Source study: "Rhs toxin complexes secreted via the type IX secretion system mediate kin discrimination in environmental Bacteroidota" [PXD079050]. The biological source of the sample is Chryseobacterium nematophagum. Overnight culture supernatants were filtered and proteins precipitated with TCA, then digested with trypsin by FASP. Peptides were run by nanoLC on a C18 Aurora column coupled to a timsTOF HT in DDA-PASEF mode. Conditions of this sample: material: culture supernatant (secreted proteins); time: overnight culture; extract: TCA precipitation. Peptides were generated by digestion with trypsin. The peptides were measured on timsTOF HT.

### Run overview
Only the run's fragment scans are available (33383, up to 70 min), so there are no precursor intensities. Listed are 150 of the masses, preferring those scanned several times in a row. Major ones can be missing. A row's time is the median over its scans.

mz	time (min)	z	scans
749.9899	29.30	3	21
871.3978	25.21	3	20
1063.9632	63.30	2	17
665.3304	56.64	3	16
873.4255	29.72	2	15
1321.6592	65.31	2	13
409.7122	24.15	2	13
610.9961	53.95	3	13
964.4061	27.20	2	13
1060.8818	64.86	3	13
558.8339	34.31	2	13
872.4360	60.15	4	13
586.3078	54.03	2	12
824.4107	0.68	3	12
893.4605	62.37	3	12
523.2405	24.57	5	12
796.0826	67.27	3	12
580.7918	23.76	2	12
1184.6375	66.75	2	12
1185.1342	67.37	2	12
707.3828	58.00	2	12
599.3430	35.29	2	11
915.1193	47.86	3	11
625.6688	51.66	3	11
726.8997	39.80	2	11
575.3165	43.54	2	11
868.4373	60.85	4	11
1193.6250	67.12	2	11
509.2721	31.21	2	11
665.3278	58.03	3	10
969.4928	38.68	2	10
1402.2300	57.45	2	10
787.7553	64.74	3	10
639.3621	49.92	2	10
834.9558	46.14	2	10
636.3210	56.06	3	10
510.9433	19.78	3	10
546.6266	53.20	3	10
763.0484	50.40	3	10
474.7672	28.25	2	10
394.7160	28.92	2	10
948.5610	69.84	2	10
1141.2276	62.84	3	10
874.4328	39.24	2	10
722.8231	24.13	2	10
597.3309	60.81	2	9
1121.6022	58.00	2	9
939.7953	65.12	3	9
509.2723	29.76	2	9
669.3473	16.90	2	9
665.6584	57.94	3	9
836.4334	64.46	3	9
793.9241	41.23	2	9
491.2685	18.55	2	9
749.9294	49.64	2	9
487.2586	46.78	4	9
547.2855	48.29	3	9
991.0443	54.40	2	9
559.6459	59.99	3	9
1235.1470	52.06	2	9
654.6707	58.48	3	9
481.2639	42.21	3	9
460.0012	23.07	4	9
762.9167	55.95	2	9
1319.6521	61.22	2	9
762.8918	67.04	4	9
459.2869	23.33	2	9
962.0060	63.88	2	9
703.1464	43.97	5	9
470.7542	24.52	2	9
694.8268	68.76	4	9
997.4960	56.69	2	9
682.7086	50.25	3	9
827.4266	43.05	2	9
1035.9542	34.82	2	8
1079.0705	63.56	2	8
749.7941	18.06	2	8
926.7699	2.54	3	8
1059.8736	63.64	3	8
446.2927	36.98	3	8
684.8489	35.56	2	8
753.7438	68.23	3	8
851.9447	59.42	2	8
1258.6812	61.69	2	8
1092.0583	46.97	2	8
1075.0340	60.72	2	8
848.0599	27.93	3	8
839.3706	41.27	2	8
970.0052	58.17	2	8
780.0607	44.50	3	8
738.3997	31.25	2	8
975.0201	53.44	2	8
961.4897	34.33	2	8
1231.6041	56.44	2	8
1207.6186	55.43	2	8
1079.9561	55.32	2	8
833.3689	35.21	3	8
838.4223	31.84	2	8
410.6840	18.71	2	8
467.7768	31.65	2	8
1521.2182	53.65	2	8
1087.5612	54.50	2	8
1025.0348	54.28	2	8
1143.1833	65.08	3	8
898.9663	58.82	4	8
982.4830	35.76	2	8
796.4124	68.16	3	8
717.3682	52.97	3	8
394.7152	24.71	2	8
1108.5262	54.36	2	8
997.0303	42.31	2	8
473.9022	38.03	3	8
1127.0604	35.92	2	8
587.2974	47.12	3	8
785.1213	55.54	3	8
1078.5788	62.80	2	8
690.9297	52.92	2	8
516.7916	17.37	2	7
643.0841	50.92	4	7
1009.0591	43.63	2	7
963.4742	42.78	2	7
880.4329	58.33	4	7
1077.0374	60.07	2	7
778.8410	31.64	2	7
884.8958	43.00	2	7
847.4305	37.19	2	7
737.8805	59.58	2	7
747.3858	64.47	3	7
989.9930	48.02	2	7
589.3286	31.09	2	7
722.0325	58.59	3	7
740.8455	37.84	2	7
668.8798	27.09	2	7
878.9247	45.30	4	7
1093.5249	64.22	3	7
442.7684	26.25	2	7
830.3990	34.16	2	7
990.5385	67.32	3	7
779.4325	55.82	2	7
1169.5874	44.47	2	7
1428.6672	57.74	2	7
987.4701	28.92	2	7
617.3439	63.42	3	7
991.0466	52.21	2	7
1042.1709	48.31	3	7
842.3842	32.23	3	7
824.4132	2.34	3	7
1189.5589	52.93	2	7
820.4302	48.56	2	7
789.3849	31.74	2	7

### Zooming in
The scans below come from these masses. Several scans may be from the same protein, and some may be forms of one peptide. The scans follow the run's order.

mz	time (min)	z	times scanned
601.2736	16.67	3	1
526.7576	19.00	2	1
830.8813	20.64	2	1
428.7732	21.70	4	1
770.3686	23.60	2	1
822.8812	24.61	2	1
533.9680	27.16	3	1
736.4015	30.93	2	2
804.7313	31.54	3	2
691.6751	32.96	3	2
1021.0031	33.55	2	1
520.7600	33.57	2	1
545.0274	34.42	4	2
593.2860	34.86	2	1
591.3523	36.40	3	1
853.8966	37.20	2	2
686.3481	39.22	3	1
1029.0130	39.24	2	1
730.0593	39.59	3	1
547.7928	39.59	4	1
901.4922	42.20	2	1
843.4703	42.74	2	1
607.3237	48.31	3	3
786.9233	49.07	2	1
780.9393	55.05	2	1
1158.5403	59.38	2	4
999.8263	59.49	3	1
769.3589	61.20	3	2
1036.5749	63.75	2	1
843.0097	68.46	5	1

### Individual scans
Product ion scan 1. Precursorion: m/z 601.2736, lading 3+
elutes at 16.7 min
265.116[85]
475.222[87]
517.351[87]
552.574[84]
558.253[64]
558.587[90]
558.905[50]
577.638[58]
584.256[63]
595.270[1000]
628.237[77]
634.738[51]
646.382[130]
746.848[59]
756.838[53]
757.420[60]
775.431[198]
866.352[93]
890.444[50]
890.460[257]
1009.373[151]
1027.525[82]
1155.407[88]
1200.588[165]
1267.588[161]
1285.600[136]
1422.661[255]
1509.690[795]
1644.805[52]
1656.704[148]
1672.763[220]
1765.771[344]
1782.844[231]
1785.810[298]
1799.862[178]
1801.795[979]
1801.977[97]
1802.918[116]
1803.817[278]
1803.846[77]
Peak labels: 517.351 y4, 646.382 y5 +E, 775.431 y6 +E, 890.460 y7 +D, 1027.525 y8 +H, 1285.600 y10 +EE, 1422.661 y11 +H, 1509.690 y12 +S, 1672.763 y13 +Y, 558.253 y13+++, 757.420 y6-H2O, 1267.588 y10-H2O, 746.848 y12-NH3++, 628.237 b5-H2O, 1009.373 b8-H2O, 265.116 a2, 595.270 prec-H2O+++, 1801.795 prec, 558.587 y13+++ isotope
First choice: EYSHEEHDEEIRTK
Estimated confidence: confident, 99%

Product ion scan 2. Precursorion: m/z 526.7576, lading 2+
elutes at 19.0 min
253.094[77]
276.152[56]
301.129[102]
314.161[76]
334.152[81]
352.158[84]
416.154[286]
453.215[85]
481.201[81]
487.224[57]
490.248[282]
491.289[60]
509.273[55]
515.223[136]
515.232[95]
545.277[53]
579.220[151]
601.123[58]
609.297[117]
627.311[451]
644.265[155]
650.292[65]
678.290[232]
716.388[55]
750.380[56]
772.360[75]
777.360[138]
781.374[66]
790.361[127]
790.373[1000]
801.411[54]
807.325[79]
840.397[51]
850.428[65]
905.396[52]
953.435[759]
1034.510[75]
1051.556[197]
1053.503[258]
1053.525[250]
Peak labels: 276.152 y2 +EK, 490.248 y4 +DV, 627.311 y5 +H, 314.161 y5++, 790.373 y6 +Y, 953.435 y7 +Y, 678.290 b5, 777.360 b6 +V, 609.297 y5-H2O, 772.360 y6-H2O, 650.292 a5, 253.094 internal HD, 301.129 internal YH, 416.154 internal YHD, 481.201 internal HDVE, 515.223 internal YHDV, 579.220 internal YYHD
First choice: VYYHDVEK
Estimated confidence: confident, 99%

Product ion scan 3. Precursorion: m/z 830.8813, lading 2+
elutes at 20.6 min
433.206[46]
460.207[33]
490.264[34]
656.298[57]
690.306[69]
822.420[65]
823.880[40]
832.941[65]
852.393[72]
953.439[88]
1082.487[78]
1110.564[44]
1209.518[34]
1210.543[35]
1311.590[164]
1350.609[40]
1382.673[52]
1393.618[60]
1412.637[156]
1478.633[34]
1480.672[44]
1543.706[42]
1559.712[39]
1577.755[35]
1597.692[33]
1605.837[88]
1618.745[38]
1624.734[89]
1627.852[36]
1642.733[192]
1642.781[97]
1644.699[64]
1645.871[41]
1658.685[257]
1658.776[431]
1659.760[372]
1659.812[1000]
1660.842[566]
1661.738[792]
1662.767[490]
Peak labels: 490.264 y5, 852.393 y8 +M[+15.9949]TN, 953.439 y9 +T, 1082.487 y10 +E, 1210.543 y11 +Q, 1311.590 y12 +T, 656.298 y12++, 1412.637 y13 +T, 1559.712 y14 +F, 433.206 b4-H2O, 690.306 b6-H2O
First choice: TFTTQETM[+15.9949]TNANSAK
Estimated confidence: probable, 90%

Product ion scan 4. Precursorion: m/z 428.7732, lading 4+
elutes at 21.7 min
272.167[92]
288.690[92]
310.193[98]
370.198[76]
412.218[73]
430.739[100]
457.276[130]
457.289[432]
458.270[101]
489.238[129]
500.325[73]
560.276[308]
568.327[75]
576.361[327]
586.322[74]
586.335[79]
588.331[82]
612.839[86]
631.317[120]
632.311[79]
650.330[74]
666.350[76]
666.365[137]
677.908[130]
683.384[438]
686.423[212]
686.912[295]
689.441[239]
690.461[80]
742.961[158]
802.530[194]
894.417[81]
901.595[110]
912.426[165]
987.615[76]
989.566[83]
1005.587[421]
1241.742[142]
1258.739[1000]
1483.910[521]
Peak labels: 272.167 y2 +PR, 457.289 y4 +GK, 586.335 y5 +E, 683.384 y6 +P, 1005.587 y9 +PPK, 1258.739 y11 +PR, 686.423 y12++ +L, 742.961 y13++ +L, 901.595 b8, 568.327 y5-H2O, 666.350 y6-NH3, 677.908 y12-NH3++, 690.461 b6-NH3, 412.218 internal KPEG, 576.361 internal PRPPK
First choice: KVLLPRPPKPEGKPR
Estimated confidence: confident, 99%

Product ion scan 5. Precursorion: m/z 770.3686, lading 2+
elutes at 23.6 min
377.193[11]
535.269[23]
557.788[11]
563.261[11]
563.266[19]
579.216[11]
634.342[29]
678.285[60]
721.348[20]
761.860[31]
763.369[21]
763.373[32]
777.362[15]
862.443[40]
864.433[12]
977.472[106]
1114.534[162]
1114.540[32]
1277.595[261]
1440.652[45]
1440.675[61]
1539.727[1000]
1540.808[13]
Relative to scan 2, this peptide measures about 487.22 Da heavier. Recurring here: scan 2's b5 and b6. Shifted by that mass: that scan's y2 to 763.373 (y6 here), y4 to 977.472 (y8 here), y5 to 1114.534 (y9 here), y6 to 1277.595 (y10 here), y7 to 1440.652 (y11 here).
Peak labels: 377.193 y3 +AMR, 634.342 y5 +KE, 763.373 y6 +E, 862.443 y7 +V, 977.472 y8 +D, 1114.534 y9 +H, 1277.595 y10 +Y, 1440.652 y11 +Y, 563.261 b4, 678.285 b5 +D, 777.362 b6 +V, 535.269 a4, 761.860 prec-NH3++, 1539.727 prec, 579.216 internal YYHD
First choice: VYYHDVEKEAMR
Estimated confidence: confident, 99%

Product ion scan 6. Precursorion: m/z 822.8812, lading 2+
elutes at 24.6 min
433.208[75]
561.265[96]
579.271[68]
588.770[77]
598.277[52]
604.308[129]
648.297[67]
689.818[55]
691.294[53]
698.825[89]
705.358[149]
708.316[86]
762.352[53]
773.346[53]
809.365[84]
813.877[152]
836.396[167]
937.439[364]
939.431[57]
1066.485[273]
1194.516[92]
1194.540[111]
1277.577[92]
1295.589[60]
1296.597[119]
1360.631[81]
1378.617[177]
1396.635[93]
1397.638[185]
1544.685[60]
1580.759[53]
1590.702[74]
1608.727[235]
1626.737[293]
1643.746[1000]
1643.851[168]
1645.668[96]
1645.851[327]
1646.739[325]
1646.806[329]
Relative to scan 3, the neutral mass is about 16.00 Da lighter. Moved by the same mass: that scan's y8 to 836.396, y9 to 937.439, y10 to 1066.485, y11 to 1194.540, y12 to 1295.589.
Peak labels: 604.308 y6, 705.358 y7 +T, 836.396 y8 +M, 937.439 y9 +T, 1066.485 y10 +E, 1194.540 y11 +Q, 1295.589 y12 +T, 648.297 y12++, 1396.635 y13 +T, 698.825 y13++, 579.271 b5, 708.316 b6 +E, 809.365 b7 +T, 588.770 y11-H2O++, 1277.577 y12-H2O, 1378.617 y13-H2O, 689.818 y13-H2O++, 433.208 b4-H2O, 561.265 b5-H2O, 691.294 b6-NH3, 813.877 prec-H2O++
First choice: TFTTQETMTNANSAK
Estimated confidence: confident, 99%

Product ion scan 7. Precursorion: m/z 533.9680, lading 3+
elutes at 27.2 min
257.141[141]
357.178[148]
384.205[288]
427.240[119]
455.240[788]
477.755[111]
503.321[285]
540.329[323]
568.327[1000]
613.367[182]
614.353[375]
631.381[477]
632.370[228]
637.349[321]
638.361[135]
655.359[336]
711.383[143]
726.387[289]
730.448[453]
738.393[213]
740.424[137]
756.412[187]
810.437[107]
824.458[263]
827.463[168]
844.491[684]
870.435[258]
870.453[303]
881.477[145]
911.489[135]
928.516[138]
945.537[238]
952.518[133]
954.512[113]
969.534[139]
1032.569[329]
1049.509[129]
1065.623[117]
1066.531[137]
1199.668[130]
Peak labels: 503.321 y4, 631.381 y5 +Q, 730.448 y6 +V, 844.491 y7 +N, 945.537 y8 +T, 1032.569 y9 +S, 384.205 b3 +HFV, 455.240 b4 +A, 568.327 b5 +L, 655.359 b6 +S, 756.412 b7 +T, 870.453 b8 +N, 613.367 y5-H2O, 614.353 y5-NH3, 827.463 y7-NH3, 928.516 y8-NH3, 1199.668 y11-NH3, 637.349 b6-H2O, 738.393 b7-H2O, 257.141 a2, 540.329 a5, 357.178 internal VQE
First choice: HFVALSTNVQEVKK
Estimated confidence: confident, 99%

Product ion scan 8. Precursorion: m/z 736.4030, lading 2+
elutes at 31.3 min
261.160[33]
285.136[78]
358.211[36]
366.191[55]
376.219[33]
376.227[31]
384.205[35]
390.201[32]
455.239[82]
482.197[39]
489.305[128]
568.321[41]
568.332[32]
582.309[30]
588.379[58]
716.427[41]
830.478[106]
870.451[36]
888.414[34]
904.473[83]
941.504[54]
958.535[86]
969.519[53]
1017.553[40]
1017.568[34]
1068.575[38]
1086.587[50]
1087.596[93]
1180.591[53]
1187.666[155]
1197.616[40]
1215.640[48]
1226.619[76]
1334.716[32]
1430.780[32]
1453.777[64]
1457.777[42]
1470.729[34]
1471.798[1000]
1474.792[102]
Against scan 7, this peptide measures about 128.09 Da lighter. Recurring here: that scan's b3, b4, b5 and b8. Shifted by that mass: scan 7's y9 to 904.473 (y8 here).
Peak labels: 904.473 y8, 1017.553 y9 +L, 1187.666 y11 +VA, 1334.716 y12 +F, 285.136 b2 +HF, 384.205 b3 +V, 455.239 b4 +A, 568.321 b5 +L, 870.451 b8 +STN, 969.519 b9 +V, 1226.619 b11 +QE, 366.191 b3-H2O, 1471.798 prec
First choice: HFVALSTNVQEVK
Estimated confidence: confident, 99%

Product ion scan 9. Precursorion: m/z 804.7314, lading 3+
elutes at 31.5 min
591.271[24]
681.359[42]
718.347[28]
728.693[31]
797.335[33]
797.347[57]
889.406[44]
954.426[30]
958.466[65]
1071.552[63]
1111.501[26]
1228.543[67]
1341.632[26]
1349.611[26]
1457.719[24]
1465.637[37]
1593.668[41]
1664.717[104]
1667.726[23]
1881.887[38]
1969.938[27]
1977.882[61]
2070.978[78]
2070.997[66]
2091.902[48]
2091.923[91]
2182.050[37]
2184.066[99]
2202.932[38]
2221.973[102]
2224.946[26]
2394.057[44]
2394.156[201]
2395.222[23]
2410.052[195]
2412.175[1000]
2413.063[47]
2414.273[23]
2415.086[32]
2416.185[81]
Peak labels: 681.359 y5, 958.466 y7 +NY, 1071.552 y8 +I, 1969.938 y17, 2070.978 y18 +T, 2184.066 y19 +I, 728.693 y19+++, 1228.543 b12, 1341.632 b13 +L, 2412.175 prec
First choice: EVITSHDSSTNGLINYYKENK
Estimated confidence: probable, 90%

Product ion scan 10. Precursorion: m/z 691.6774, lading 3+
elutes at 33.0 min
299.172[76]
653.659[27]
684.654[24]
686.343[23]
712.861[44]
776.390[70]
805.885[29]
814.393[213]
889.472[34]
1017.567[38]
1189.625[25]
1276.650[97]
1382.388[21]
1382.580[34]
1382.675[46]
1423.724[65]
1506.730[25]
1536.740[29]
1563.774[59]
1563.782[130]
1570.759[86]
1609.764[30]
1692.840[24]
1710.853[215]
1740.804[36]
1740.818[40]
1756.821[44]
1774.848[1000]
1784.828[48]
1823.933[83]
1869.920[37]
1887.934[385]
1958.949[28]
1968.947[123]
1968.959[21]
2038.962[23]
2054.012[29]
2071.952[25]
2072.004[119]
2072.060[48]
Peak labels: 776.390 y6, 889.472 y7 +I, 1017.567 y8 +K, 1189.625 y10 +GD, 1276.650 y11 +S, 1423.724 y12 +F, 1570.759 y13 +M[+15.9949], 814.393 y14++ +G, 1774.848 y15 +F, 1887.934 y16 +I, 1958.949 y17 +A, 653.659 y17+++, 299.172 b3 +NAI, 1563.782 y14-CH4SO, 1609.764 y14-H2O, 805.885 y14-NH3++, 1710.853 y15-CH4SO, 1756.821 y15-H2O, 1823.933 y16-CH4SO, 1869.920 y16-H2O
First choice: NAIFGM[+15.9949]FSGDKINETEKR
Estimated confidence: confident, 99%

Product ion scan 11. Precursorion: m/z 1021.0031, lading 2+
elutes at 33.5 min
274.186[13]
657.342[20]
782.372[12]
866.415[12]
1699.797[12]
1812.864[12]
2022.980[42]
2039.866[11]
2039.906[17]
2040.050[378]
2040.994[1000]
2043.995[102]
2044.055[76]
Peak labels: 1699.797 y15, 1812.864 y16 +I, 782.372 b7, 866.415 b16++, 2040.994 prec
First choice: EVITSHDSSTNGLINYYK
Estimated confidence: possible, 60%

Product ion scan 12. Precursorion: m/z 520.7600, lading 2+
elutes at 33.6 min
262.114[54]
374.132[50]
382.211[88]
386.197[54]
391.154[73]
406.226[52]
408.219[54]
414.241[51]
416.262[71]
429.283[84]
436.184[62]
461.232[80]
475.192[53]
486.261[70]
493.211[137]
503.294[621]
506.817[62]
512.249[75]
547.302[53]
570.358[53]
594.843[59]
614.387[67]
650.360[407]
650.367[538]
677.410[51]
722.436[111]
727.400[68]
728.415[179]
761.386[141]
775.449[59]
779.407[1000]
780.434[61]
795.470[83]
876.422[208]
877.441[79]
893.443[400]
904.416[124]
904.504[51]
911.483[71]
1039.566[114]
Peak labels: 416.262 y3 +LQR, 503.294 y4 +S, 650.360 y5 +F, 779.407 y6 +E, 893.443 y7 +N, 262.114 b2 +FN, 391.154 b3 +E, 486.261 y4-NH3, 761.386 y6-H2O, 876.422 y7-NH3, 374.132 b3-NH3, 512.249 prec-NH3++
First choice: FNEFSLQR
Estimated confidence: confident, 99%

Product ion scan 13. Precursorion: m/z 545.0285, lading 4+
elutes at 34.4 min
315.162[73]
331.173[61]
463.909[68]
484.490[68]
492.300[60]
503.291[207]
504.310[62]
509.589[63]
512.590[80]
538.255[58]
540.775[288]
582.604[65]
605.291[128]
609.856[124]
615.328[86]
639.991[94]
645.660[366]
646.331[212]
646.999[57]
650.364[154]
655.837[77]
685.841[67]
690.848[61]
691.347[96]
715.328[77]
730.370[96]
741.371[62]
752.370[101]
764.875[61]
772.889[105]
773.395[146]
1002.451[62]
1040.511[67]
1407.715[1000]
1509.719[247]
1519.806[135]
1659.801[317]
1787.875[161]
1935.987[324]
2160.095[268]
Peak labels: 503.291 y4, 650.364 y5 +F, 1040.511 y8 +FNE, 655.837 y10++ +NR, 1407.715 y11 +P, 772.889 y12++ +H, 1659.801 y13 +D, 1787.875 y14 +K, 645.660 y15+++ +F, 752.370 b6-H2O, 690.848 b11-H2O++, 691.347 b11-NH3++, 1509.719 b12-H2O, 540.775 prec-NH3++++, 773.395 y12++ isotope
First choice: ELFKDHPNRFNEFSLQR
Estimated confidence: confident, 99%

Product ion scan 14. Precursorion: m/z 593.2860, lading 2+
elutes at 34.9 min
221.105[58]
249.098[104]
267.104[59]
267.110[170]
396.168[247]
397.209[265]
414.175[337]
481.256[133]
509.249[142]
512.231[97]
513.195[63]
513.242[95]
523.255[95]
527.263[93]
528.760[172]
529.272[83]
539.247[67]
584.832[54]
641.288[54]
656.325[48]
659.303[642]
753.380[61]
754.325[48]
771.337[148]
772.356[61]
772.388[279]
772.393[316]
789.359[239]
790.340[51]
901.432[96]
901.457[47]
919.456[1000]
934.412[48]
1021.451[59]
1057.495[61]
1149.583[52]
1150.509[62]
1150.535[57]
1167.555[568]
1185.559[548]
Peak labels: 397.209 y3 +YSK, 512.231 y4 +D, 659.303 y5 +F, 772.388 y6 +I, 919.456 y7 +F, 528.760 y8++ +H, 267.110 b2 +EH, 414.175 b3 +F, 527.263 b4 +I, 789.359 b6 +FD, 641.288 y5-H2O, 901.457 y7-H2O, 249.098 b2-H2O, 396.168 b3-H2O, 509.249 b4-H2O, 656.325 b5-H2O, 771.337 b6-H2O, 934.412 b7-H2O, 1021.451 b8-H2O, 1185.559 prec, 513.195 internal FDYS, 523.255 internal FIFD, 539.247 internal IFDY
First choice: EHFIFDYSK
Estimated confidence: confident, 99%

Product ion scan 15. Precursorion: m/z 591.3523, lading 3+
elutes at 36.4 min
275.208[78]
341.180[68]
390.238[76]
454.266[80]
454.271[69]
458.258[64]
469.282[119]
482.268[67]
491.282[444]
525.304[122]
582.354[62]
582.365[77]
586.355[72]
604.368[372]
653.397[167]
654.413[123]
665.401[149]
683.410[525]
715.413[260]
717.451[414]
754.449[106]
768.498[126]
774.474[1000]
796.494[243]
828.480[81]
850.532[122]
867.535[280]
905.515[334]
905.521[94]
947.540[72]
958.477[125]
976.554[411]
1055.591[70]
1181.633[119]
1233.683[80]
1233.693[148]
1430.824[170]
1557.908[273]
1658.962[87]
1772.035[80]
Peak labels: 275.208 y2 +KK, 390.238 y3 +D, 491.282 y4 +T, 604.368 y5 +I, 717.451 y6 +L, 774.474 y7 +G, 905.515 y8 +M, 976.554 y9 +A, 1233.683 y12 +SGI, 715.413 y14++ +PV, 1557.908 y15 +K, 1658.962 y16 +T, 683.410 b7, 796.494 b8 +I, 867.535 b9 +A, 1055.591 b11 +MG, 586.355 y5-H2O, 665.401 b7-H2O, 768.498 a8, 1772.035 prec, 341.180 internal PVSG, 454.266 internal PVSGI, 525.304 internal PVSGIA
First choice: ITKPVSGIAMGLITDKK
Estimated confidence: confident, 99%

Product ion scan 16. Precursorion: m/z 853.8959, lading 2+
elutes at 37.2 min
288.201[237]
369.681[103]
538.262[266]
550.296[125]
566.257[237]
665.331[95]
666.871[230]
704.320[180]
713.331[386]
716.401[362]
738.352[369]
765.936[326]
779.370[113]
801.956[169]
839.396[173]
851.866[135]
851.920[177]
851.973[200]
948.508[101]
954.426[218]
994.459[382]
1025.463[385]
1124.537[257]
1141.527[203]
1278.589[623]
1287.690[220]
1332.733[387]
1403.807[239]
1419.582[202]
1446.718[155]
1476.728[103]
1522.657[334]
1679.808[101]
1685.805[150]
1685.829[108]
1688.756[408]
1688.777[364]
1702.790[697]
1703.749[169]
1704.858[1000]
Peak labels: 288.201 y2 +LR, 550.296 y4 +FD, 665.331 y5 +D, 779.370 y6 +N, 994.459 y8 +SQ, 1141.527 y9 +F, 1278.589 y10 +H, 704.320 y11++ +E, 1522.657 y12 +D, 566.257 b5, 713.331 b6 +F, 1419.582 b12, 538.262 a5
First choice: ALDEHFSQNDFDLR
Estimated confidence: confident, 99%

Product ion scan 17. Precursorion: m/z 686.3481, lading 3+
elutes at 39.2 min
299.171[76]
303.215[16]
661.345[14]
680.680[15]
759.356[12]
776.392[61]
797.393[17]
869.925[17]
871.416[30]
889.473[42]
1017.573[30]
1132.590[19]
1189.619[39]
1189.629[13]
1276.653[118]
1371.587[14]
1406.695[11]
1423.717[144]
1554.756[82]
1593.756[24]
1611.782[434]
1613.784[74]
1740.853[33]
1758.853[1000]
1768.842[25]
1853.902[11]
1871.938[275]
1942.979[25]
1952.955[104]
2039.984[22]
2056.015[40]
Against scan 10, this peptide measures about 15.99 Da lighter. Recurring here: that scan's b3, y6, y7, y8, y10, y11 and y12. Moved by the same mass: scan 10's y13 to 1554.756, y15 to 1758.853, y16 to 1871.938, y17 to 1942.979.
Peak labels: 303.215 y2 +KR, 776.392 y6, 889.473 y7 +I, 1017.573 y8 +K, 1132.590 y9 +D, 1189.619 y10 +G, 1276.653 y11 +S, 1423.717 y12 +F, 1554.756 y13 +M, 1611.782 y14 +G, 1758.853 y15 +F, 1871.938 y16 +I, 1942.979 y17 +A, 299.171 b3 +NAI, 759.356 y6-NH3, 1406.695 y12-NH3, 1593.756 y14-H2O, 797.393 y14-H2O++, 1740.853 y15-H2O, 871.416 y15-NH3++
First choice: NAIFGMFSGDKINETEKR
Estimated confidence: confident, 99%

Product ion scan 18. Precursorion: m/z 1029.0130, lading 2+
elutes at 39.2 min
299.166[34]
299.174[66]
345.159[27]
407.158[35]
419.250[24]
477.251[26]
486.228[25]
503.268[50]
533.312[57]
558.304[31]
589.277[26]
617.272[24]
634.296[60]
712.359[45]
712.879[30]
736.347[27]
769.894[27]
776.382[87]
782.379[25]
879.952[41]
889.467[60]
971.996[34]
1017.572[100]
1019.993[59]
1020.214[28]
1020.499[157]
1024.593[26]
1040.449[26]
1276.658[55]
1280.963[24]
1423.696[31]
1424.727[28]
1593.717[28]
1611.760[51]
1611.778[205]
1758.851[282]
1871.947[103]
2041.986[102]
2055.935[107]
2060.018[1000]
Same neutral mass as scan 17, at another charge and at about the same time. Recurring here: scan 17's y6, y7, y8, y11, y12, y14, y15 and y16.
Peak labels: 533.312 y4, 776.382 y6 +NE, 889.467 y7 +I, 1017.572 y8 +K, 1276.658 y11 +SGD, 1423.696 y12 +F, 712.359 y12++, 1611.778 y14 +GM, 1758.851 y15 +F, 1871.947 y16 +I, 971.996 y17++ +A, 299.174 b3 +NAI, 503.268 b5 +FG, 634.296 b6 +M, 1040.449 b10, 486.228 b5-NH3, 617.272 b6-NH3, 1019.993 prec-H2O++, 1020.499 prec-NH3++, 407.158 internal FSGD
First choice: NAIFGMFSGDKINETEKR
Estimated confidence: confident, 99%

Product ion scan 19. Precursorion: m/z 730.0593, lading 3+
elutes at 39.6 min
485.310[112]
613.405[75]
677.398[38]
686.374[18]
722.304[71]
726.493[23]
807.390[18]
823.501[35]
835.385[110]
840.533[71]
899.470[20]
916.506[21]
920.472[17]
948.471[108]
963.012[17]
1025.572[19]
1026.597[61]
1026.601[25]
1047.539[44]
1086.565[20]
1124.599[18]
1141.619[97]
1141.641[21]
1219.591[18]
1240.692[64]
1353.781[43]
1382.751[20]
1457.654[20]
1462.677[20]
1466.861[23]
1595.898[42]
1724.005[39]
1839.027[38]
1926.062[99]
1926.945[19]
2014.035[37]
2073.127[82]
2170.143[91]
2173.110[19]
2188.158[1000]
Peak labels: 485.310 y4, 613.405 y5 +K, 726.493 y6 +I, 840.533 y7 +N, 1026.597 y9 +GE, 1141.619 y10 +D, 1240.692 y11 +V, 1353.781 y12 +L, 677.398 y12++, 1466.861 y13 +I, 1595.898 y14 +E, 1724.005 y15 +K, 1839.027 y16 +D, 1926.062 y17 +S, 2073.127 y18 +F, 722.304 b6, 835.385 b7 +I, 948.471 b8 +L, 1047.539 b9 +V, 1219.591 b11 +DG, 1462.677 b13 +EN, 823.501 y7-NH3, 1124.599 y10-NH3, 807.390 a7, 920.472 a8, 2188.158 prec
First choice: DFSDKEILVDGENIKPQIK
Estimated confidence: confident, 99%

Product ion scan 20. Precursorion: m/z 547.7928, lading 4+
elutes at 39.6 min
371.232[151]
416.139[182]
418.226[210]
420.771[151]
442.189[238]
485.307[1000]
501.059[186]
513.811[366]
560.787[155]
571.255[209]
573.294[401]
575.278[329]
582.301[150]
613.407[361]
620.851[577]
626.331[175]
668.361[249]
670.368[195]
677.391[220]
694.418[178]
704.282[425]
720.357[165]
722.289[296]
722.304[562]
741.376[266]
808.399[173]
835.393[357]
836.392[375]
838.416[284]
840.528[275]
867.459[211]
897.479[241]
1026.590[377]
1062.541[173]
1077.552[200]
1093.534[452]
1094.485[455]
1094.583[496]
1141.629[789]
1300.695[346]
The same neutral mass as scan 19, in a different charge state and at about the same time. The peaks in common include that scan's b6, b7, y4, y5, y7, y9, y10 and y12++.
Peak labels: 485.307 y4, 613.407 y5 +K, 840.528 y7 +NI, 420.771 y7++, 1026.590 y9 +GE, 513.811 y9++, 1141.629 y10 +D, 620.851 y11++ +V, 677.391 y12++ +L, 722.304 b6, 835.393 b7 +I, 371.232 y3-NH3, 704.282 b6-H2O, 1094.583 prec++, 836.392 b7 isotope
First choice: DFSDKEILVDGENIKPQIK
Estimated confidence: probable, 90%

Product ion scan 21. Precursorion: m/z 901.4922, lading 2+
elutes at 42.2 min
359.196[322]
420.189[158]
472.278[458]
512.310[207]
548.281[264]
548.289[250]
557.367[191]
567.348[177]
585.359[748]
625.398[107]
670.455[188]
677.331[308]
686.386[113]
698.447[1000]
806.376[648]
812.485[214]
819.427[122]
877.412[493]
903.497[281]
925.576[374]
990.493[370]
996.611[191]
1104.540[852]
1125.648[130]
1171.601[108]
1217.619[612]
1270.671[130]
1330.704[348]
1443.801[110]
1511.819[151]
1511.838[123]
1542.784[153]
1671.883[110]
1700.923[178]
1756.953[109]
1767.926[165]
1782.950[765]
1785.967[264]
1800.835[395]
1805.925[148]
Peak labels: 548.289 y4, 677.331 y5 +E, 806.376 y6 +E, 877.412 y7 +A, 990.493 y8 +L, 1104.540 y9 +N, 1217.619 y10 +L, 1330.704 y11 +L, 1443.801 y12 +L, 1700.923 y14 +KE, 359.196 b3 +TKE, 472.278 b4 +L, 585.359 b5 +L, 698.447 b6 +L, 812.485 b7 +N, 925.576 b8 +L, 996.611 b9 +A, 1125.648 b10 +E, 1542.784 b13 +EC[+57.0215]Q, 567.348 b5-H2O, 819.427 b14-H2O++, 557.367 a5, 670.455 a6
First choice: TKELLLNLAEEC[+57.0215]QLK
Estimated confidence: confident, 99%

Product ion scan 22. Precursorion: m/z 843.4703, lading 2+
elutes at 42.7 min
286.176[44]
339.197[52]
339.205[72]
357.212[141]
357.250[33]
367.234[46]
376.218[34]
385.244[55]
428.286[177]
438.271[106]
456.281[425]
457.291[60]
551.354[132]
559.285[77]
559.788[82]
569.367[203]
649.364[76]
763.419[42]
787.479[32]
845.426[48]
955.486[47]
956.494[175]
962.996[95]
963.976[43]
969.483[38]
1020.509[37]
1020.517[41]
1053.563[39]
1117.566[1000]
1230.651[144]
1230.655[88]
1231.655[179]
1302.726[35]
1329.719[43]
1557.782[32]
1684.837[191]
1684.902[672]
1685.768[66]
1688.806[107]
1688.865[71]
Peak labels: 649.364 y5, 763.419 y6 +N, 1020.509 y8 +QE, 1117.566 y9 +P, 559.285 y9++, 1230.651 y10 +I, 1329.719 y11 +V, 286.176 b3 +ALT, 357.212 b4 +A, 456.281 b5 +V, 569.367 b6 +I, 339.205 b4-H2O, 438.271 b5-H2O, 551.354 b6-H2O, 428.286 a5, 385.244 internal LTAV, 559.788 y9++ isotope, 1231.655 y10 isotope
First choice: ALTAVIPQENPYTIR
Estimated confidence: confident, 99%

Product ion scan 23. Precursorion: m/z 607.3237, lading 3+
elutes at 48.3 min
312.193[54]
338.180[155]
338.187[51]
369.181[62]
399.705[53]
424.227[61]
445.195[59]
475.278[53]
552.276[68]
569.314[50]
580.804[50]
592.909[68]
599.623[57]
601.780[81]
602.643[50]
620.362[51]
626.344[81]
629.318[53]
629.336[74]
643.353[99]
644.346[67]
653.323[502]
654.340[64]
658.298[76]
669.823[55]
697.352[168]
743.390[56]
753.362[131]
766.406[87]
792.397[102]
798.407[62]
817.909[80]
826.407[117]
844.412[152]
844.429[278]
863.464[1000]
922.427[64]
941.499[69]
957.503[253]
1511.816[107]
Peak labels: 338.180 y2 +YR, 552.276 y4 +VD, 653.323 y5 +T, 766.406 y6 +L, 863.464 y7 +P, 697.352 b7, 844.412 b8 +F, 957.503 b9 +L, 826.407 b8-H2O, 312.193 internal PLT
First choice: EAKPGVDFLPLTVDYR
Estimated confidence: probable, 90%

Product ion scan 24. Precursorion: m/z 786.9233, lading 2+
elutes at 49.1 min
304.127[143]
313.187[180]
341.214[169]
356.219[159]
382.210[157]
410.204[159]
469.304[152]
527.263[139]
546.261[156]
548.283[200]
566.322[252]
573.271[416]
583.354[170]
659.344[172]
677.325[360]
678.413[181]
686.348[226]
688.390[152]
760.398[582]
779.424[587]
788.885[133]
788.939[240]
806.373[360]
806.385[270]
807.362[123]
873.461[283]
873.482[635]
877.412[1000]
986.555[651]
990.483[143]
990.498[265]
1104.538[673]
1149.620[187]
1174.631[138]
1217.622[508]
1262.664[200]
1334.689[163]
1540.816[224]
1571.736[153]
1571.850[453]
Relative to scan 21, the neutral mass is about 229.14 Da lighter. Recurring here: scan 21's y4, y5, y6, y7, y8, y9 and y10. Moved by the same mass: scan 21's b5 to 356.219 (b3 here), b6 to 469.304 (b4 here).
Peak labels: 548.283 y4, 677.325 y5 +E, 806.373 y6 +E, 877.412 y7 +A, 990.498 y8 +L, 1104.538 y9 +N, 1217.622 y10 +L, 356.219 b3 +ELL, 469.304 b4 +L, 566.322 b5-NH3, 678.413 b6-H2O
First choice: ELLLNLAEEC[+57.0215]QLK
Estimated confidence: confident, 99%

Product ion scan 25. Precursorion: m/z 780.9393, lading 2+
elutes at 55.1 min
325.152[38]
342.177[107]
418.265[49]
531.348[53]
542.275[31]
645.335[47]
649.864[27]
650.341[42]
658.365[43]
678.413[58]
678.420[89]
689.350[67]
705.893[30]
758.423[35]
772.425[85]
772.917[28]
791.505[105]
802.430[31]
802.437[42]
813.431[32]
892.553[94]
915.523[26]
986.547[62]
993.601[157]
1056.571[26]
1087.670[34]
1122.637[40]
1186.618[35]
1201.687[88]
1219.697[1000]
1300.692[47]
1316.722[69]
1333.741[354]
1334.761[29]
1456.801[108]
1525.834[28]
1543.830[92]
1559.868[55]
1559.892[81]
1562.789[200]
Peak labels: 418.265 y4, 531.348 y5 +I, 678.420 y6 +F, 791.505 y7 +L, 892.553 y8 +T, 993.601 y9 +T, 1122.637 y10 +E, 1219.697 y11 +P, 1333.741 y12 +N, 342.177 b3 +NLN, 1201.687 y11-H2O, 1316.722 y12-NH3, 658.365 y12-H2O++, 325.152 b3-NH3, 772.425 prec-NH3++, 689.350 internal PETTLF
First choice: NLNPETTLFIIASK
Estimated confidence: confident, 99%

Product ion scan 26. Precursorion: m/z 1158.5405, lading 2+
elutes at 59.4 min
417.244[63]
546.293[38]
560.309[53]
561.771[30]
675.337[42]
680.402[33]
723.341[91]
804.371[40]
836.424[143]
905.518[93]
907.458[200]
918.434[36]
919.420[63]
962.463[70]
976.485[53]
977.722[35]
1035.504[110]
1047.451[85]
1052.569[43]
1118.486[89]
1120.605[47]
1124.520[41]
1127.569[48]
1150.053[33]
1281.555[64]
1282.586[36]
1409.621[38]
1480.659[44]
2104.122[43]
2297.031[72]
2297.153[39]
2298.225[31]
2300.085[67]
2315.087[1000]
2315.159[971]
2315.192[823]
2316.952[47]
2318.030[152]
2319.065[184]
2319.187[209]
Peak labels: 417.244 y3 +LER, 546.293 y4 +E, 675.337 y5 +E, 804.371 y6 +E, 918.434 y7 +N, 1047.451 y8 +E, 1118.486 y9 +A, 1281.555 y10 +Y, 1409.621 y11 +Q, 1480.659 y12 +A, 723.341 b6, 836.424 b7 +L, 907.458 b8 +A, 1035.504 b9 +Q
First choice: AVFEEFLAQYAENEEELER
Estimated confidence: confident, 99%

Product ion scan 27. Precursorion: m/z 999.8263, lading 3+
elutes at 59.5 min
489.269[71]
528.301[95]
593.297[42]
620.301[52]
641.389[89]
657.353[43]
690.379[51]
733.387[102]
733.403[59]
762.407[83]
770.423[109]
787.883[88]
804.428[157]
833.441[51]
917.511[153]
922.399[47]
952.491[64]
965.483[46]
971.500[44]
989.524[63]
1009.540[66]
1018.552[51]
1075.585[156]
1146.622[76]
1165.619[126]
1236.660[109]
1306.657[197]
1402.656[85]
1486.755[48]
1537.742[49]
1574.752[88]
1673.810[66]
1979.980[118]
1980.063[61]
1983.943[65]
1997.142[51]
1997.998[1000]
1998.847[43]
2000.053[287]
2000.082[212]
Peak labels: 489.269 y5, 620.301 y6 +M, 733.387 y7 +L, 804.428 y8 +A, 917.511 y9 +L, 1018.552 y10 +T, 1075.585 y11 +G, 1146.622 y12 +A, 1306.657 y13 +C[+57.0215], 528.301 b5, 641.389 b6 +L, 770.423 b7 +E, 971.500 b9 +SN, 1402.656 b14-H2O, 1574.752 b16-H2O, 1673.810 b17-H2O
First choice: IVSDILESNGSSSMATVC[+57.0215]AGTLALMDAGVK
Estimated confidence: probable, 90%
Likely also present: LLVSEGYAGVGVYNLSTGAK, 2+, precursor 999.53. Ions: 690.379 y7, 762.407 b7, 833.441 b8, 989.524 b10, 1165.619 y12, 1236.660 y13

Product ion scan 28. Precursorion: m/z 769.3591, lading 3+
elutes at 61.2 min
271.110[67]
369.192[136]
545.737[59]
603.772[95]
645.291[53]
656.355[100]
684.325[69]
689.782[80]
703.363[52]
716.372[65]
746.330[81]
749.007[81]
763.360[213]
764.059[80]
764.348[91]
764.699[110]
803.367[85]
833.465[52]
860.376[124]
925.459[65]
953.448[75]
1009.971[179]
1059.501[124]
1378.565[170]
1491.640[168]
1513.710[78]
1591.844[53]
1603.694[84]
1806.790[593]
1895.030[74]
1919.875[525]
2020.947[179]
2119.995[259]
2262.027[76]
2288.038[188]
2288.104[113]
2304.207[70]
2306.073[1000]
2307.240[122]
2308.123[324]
Peak labels: 1378.565 y12, 689.782 y12++, 1491.640 y13 +L, 746.330 y13++, 860.376 y15++ +DI, 1806.790 y16 +S, 1919.875 y17 +L, 1009.971 y18++ +V, 2119.995 y19 +T, 369.192 b3-H2O, 684.325 b6-H2O, 763.360 prec-H2O+++, 2306.073 prec
First choice: WTVLSDILGDEDHLGDMDFK
Estimated confidence: probable, 90%

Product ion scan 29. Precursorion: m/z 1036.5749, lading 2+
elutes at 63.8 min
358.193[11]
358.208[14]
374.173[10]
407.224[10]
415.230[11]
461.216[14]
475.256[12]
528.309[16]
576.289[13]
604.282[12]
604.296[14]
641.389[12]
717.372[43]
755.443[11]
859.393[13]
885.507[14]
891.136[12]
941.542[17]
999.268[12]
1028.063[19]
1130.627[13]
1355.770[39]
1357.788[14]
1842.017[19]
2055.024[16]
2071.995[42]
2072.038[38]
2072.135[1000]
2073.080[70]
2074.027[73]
Peak labels: 358.208 y4, 415.230 y5 +G, 528.309 y6 +I, 755.443 y9 +GAV, 1130.627 y12 +DFI, 1355.770 y14 +PK, 1842.017 y18, 604.282 b5, 717.372 b6 +I, 576.289 a5, 1028.063 prec-NH3++, 2072.135 prec
First choice: MVLMEIPKDFIGAVIGPGGK
Estimated confidence: probable, 90%

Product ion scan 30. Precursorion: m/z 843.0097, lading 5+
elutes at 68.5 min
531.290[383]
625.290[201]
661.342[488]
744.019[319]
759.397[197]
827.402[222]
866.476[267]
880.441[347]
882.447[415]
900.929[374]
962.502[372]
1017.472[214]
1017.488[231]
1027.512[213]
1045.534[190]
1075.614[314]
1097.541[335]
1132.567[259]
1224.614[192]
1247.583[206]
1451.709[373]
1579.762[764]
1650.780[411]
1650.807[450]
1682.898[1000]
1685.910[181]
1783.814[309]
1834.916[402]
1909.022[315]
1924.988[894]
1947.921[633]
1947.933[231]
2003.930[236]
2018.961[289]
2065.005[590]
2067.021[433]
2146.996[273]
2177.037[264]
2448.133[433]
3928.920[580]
Peak labels: 531.290 y4, 759.397 y6 +VE, 1017.488 y8 +EE, 1247.583 y10 +TE, 1579.762 y13 +FGK, 1650.807 y14 +A, 882.447 y15++ +L, 1834.916 y16 +A, 2065.005 y18 +TE, 1132.567 y20++ +AQ, 827.402 b15++, 900.929 b16++ +F, 1947.921 b17 +F, 2018.961 b18 +A, 2146.996 b19 +Q, 2448.133 b22 +TEA, 1783.814 b16-NH3
First choice: SC[+57.0215]NAVSDHQDKLLANFFAQTEALAFGKTEEEVENELR
Estimated confidence: probable, 90%

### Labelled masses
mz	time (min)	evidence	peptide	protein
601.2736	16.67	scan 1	EYSHEEHDEEIRTK	pnp
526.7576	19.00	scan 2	VYYHDVEK	pnp
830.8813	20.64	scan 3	TFTTQETM[+15.9949]TNANSAK	pgi
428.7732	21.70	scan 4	KVLLPRPPKPEGKPR	pnp
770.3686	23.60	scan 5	VYYHDVEKEAMR	pnp
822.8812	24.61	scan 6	TFTTQETMTNANSAK	pgi
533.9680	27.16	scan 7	HFVALSTNVQEVKK	pgi
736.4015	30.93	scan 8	HFVALSTNVQEVK	pgi
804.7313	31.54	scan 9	EVITSHDSSTNGLINYYKENK	pgi
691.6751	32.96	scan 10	NAIFGM[+15.9949]FSGDKINETEKR	pgi
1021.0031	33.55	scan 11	EVITSHDSSTNGLINYYK (uncertain)	pgi, if the peptide is right
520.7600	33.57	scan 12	FNEFSLQR	pgi
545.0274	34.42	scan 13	ELFKDHPNRFNEFSLQR	pgi
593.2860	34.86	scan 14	EHFIFDYSK	pgi
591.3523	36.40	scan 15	ITKPVSGIAMGLITDKK	pnp
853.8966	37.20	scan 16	ALDEHFSQNDFDLR	pgi
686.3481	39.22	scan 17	NAIFGMFSGDKINETEKR	pgi
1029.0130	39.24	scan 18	NAIFGMFSGDKINETEKR	pgi
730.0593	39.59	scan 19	DFSDKEILVDGENIKPQIK	pgi
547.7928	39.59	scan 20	DFSDKEILVDGENIKPQIK	pgi
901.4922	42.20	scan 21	TKELLLNLAEEC[+57.0215]QLK	pgi
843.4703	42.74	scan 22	ALTAVIPQENPYTIR	pnp
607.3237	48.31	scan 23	EAKPGVDFLPLTVDYR	pnp
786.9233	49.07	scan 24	ELLLNLAEEC[+57.0215]QLK	pgi
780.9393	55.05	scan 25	NLNPETTLFIIASK	pgi
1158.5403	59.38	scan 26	AVFEEFLAQYAENEEELER	pnp
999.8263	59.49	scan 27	IVSDILESNGSSSMATVC[+57.0215]AGTLALMDAGVK	pnp
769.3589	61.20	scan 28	WTVLSDILGDEDHLGDMDFK	pnp
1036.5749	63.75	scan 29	MVLMEIPKDFIGAVIGPGGK	pnp
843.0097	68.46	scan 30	SC[+57.0215]NAVSDHQDKLLANFFAQTEALAFGKTEEEVENELR	pgi

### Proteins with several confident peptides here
- Scans 1, 2, 4, 5, 15, 22, 23, 26, 27, 28 and 29: 11 peptides of Polyribonucleotide nucleotidyltransferase (pnp, A0A3M7LB78). These scans cover residues 52-67, 237-250, 278-296, 303-314, 418-479, 483-502, 563-582 and 699-713 of its 735 residues.
- Scans 3, 6, 7, 8, 9, 10, 12, 13, 14, 16, 17, 18, 19, 20, 21, 24, 25 and 30: 14 peptides of Glucose-6-phosphate isomerase (pgi, A0A3M7LCY7). These scans cover residues 15-54, 61-93, 102-120, 194-222, 237-250, 407-443 and 526-546 of its 546 residues. Scan 11 may belong here too.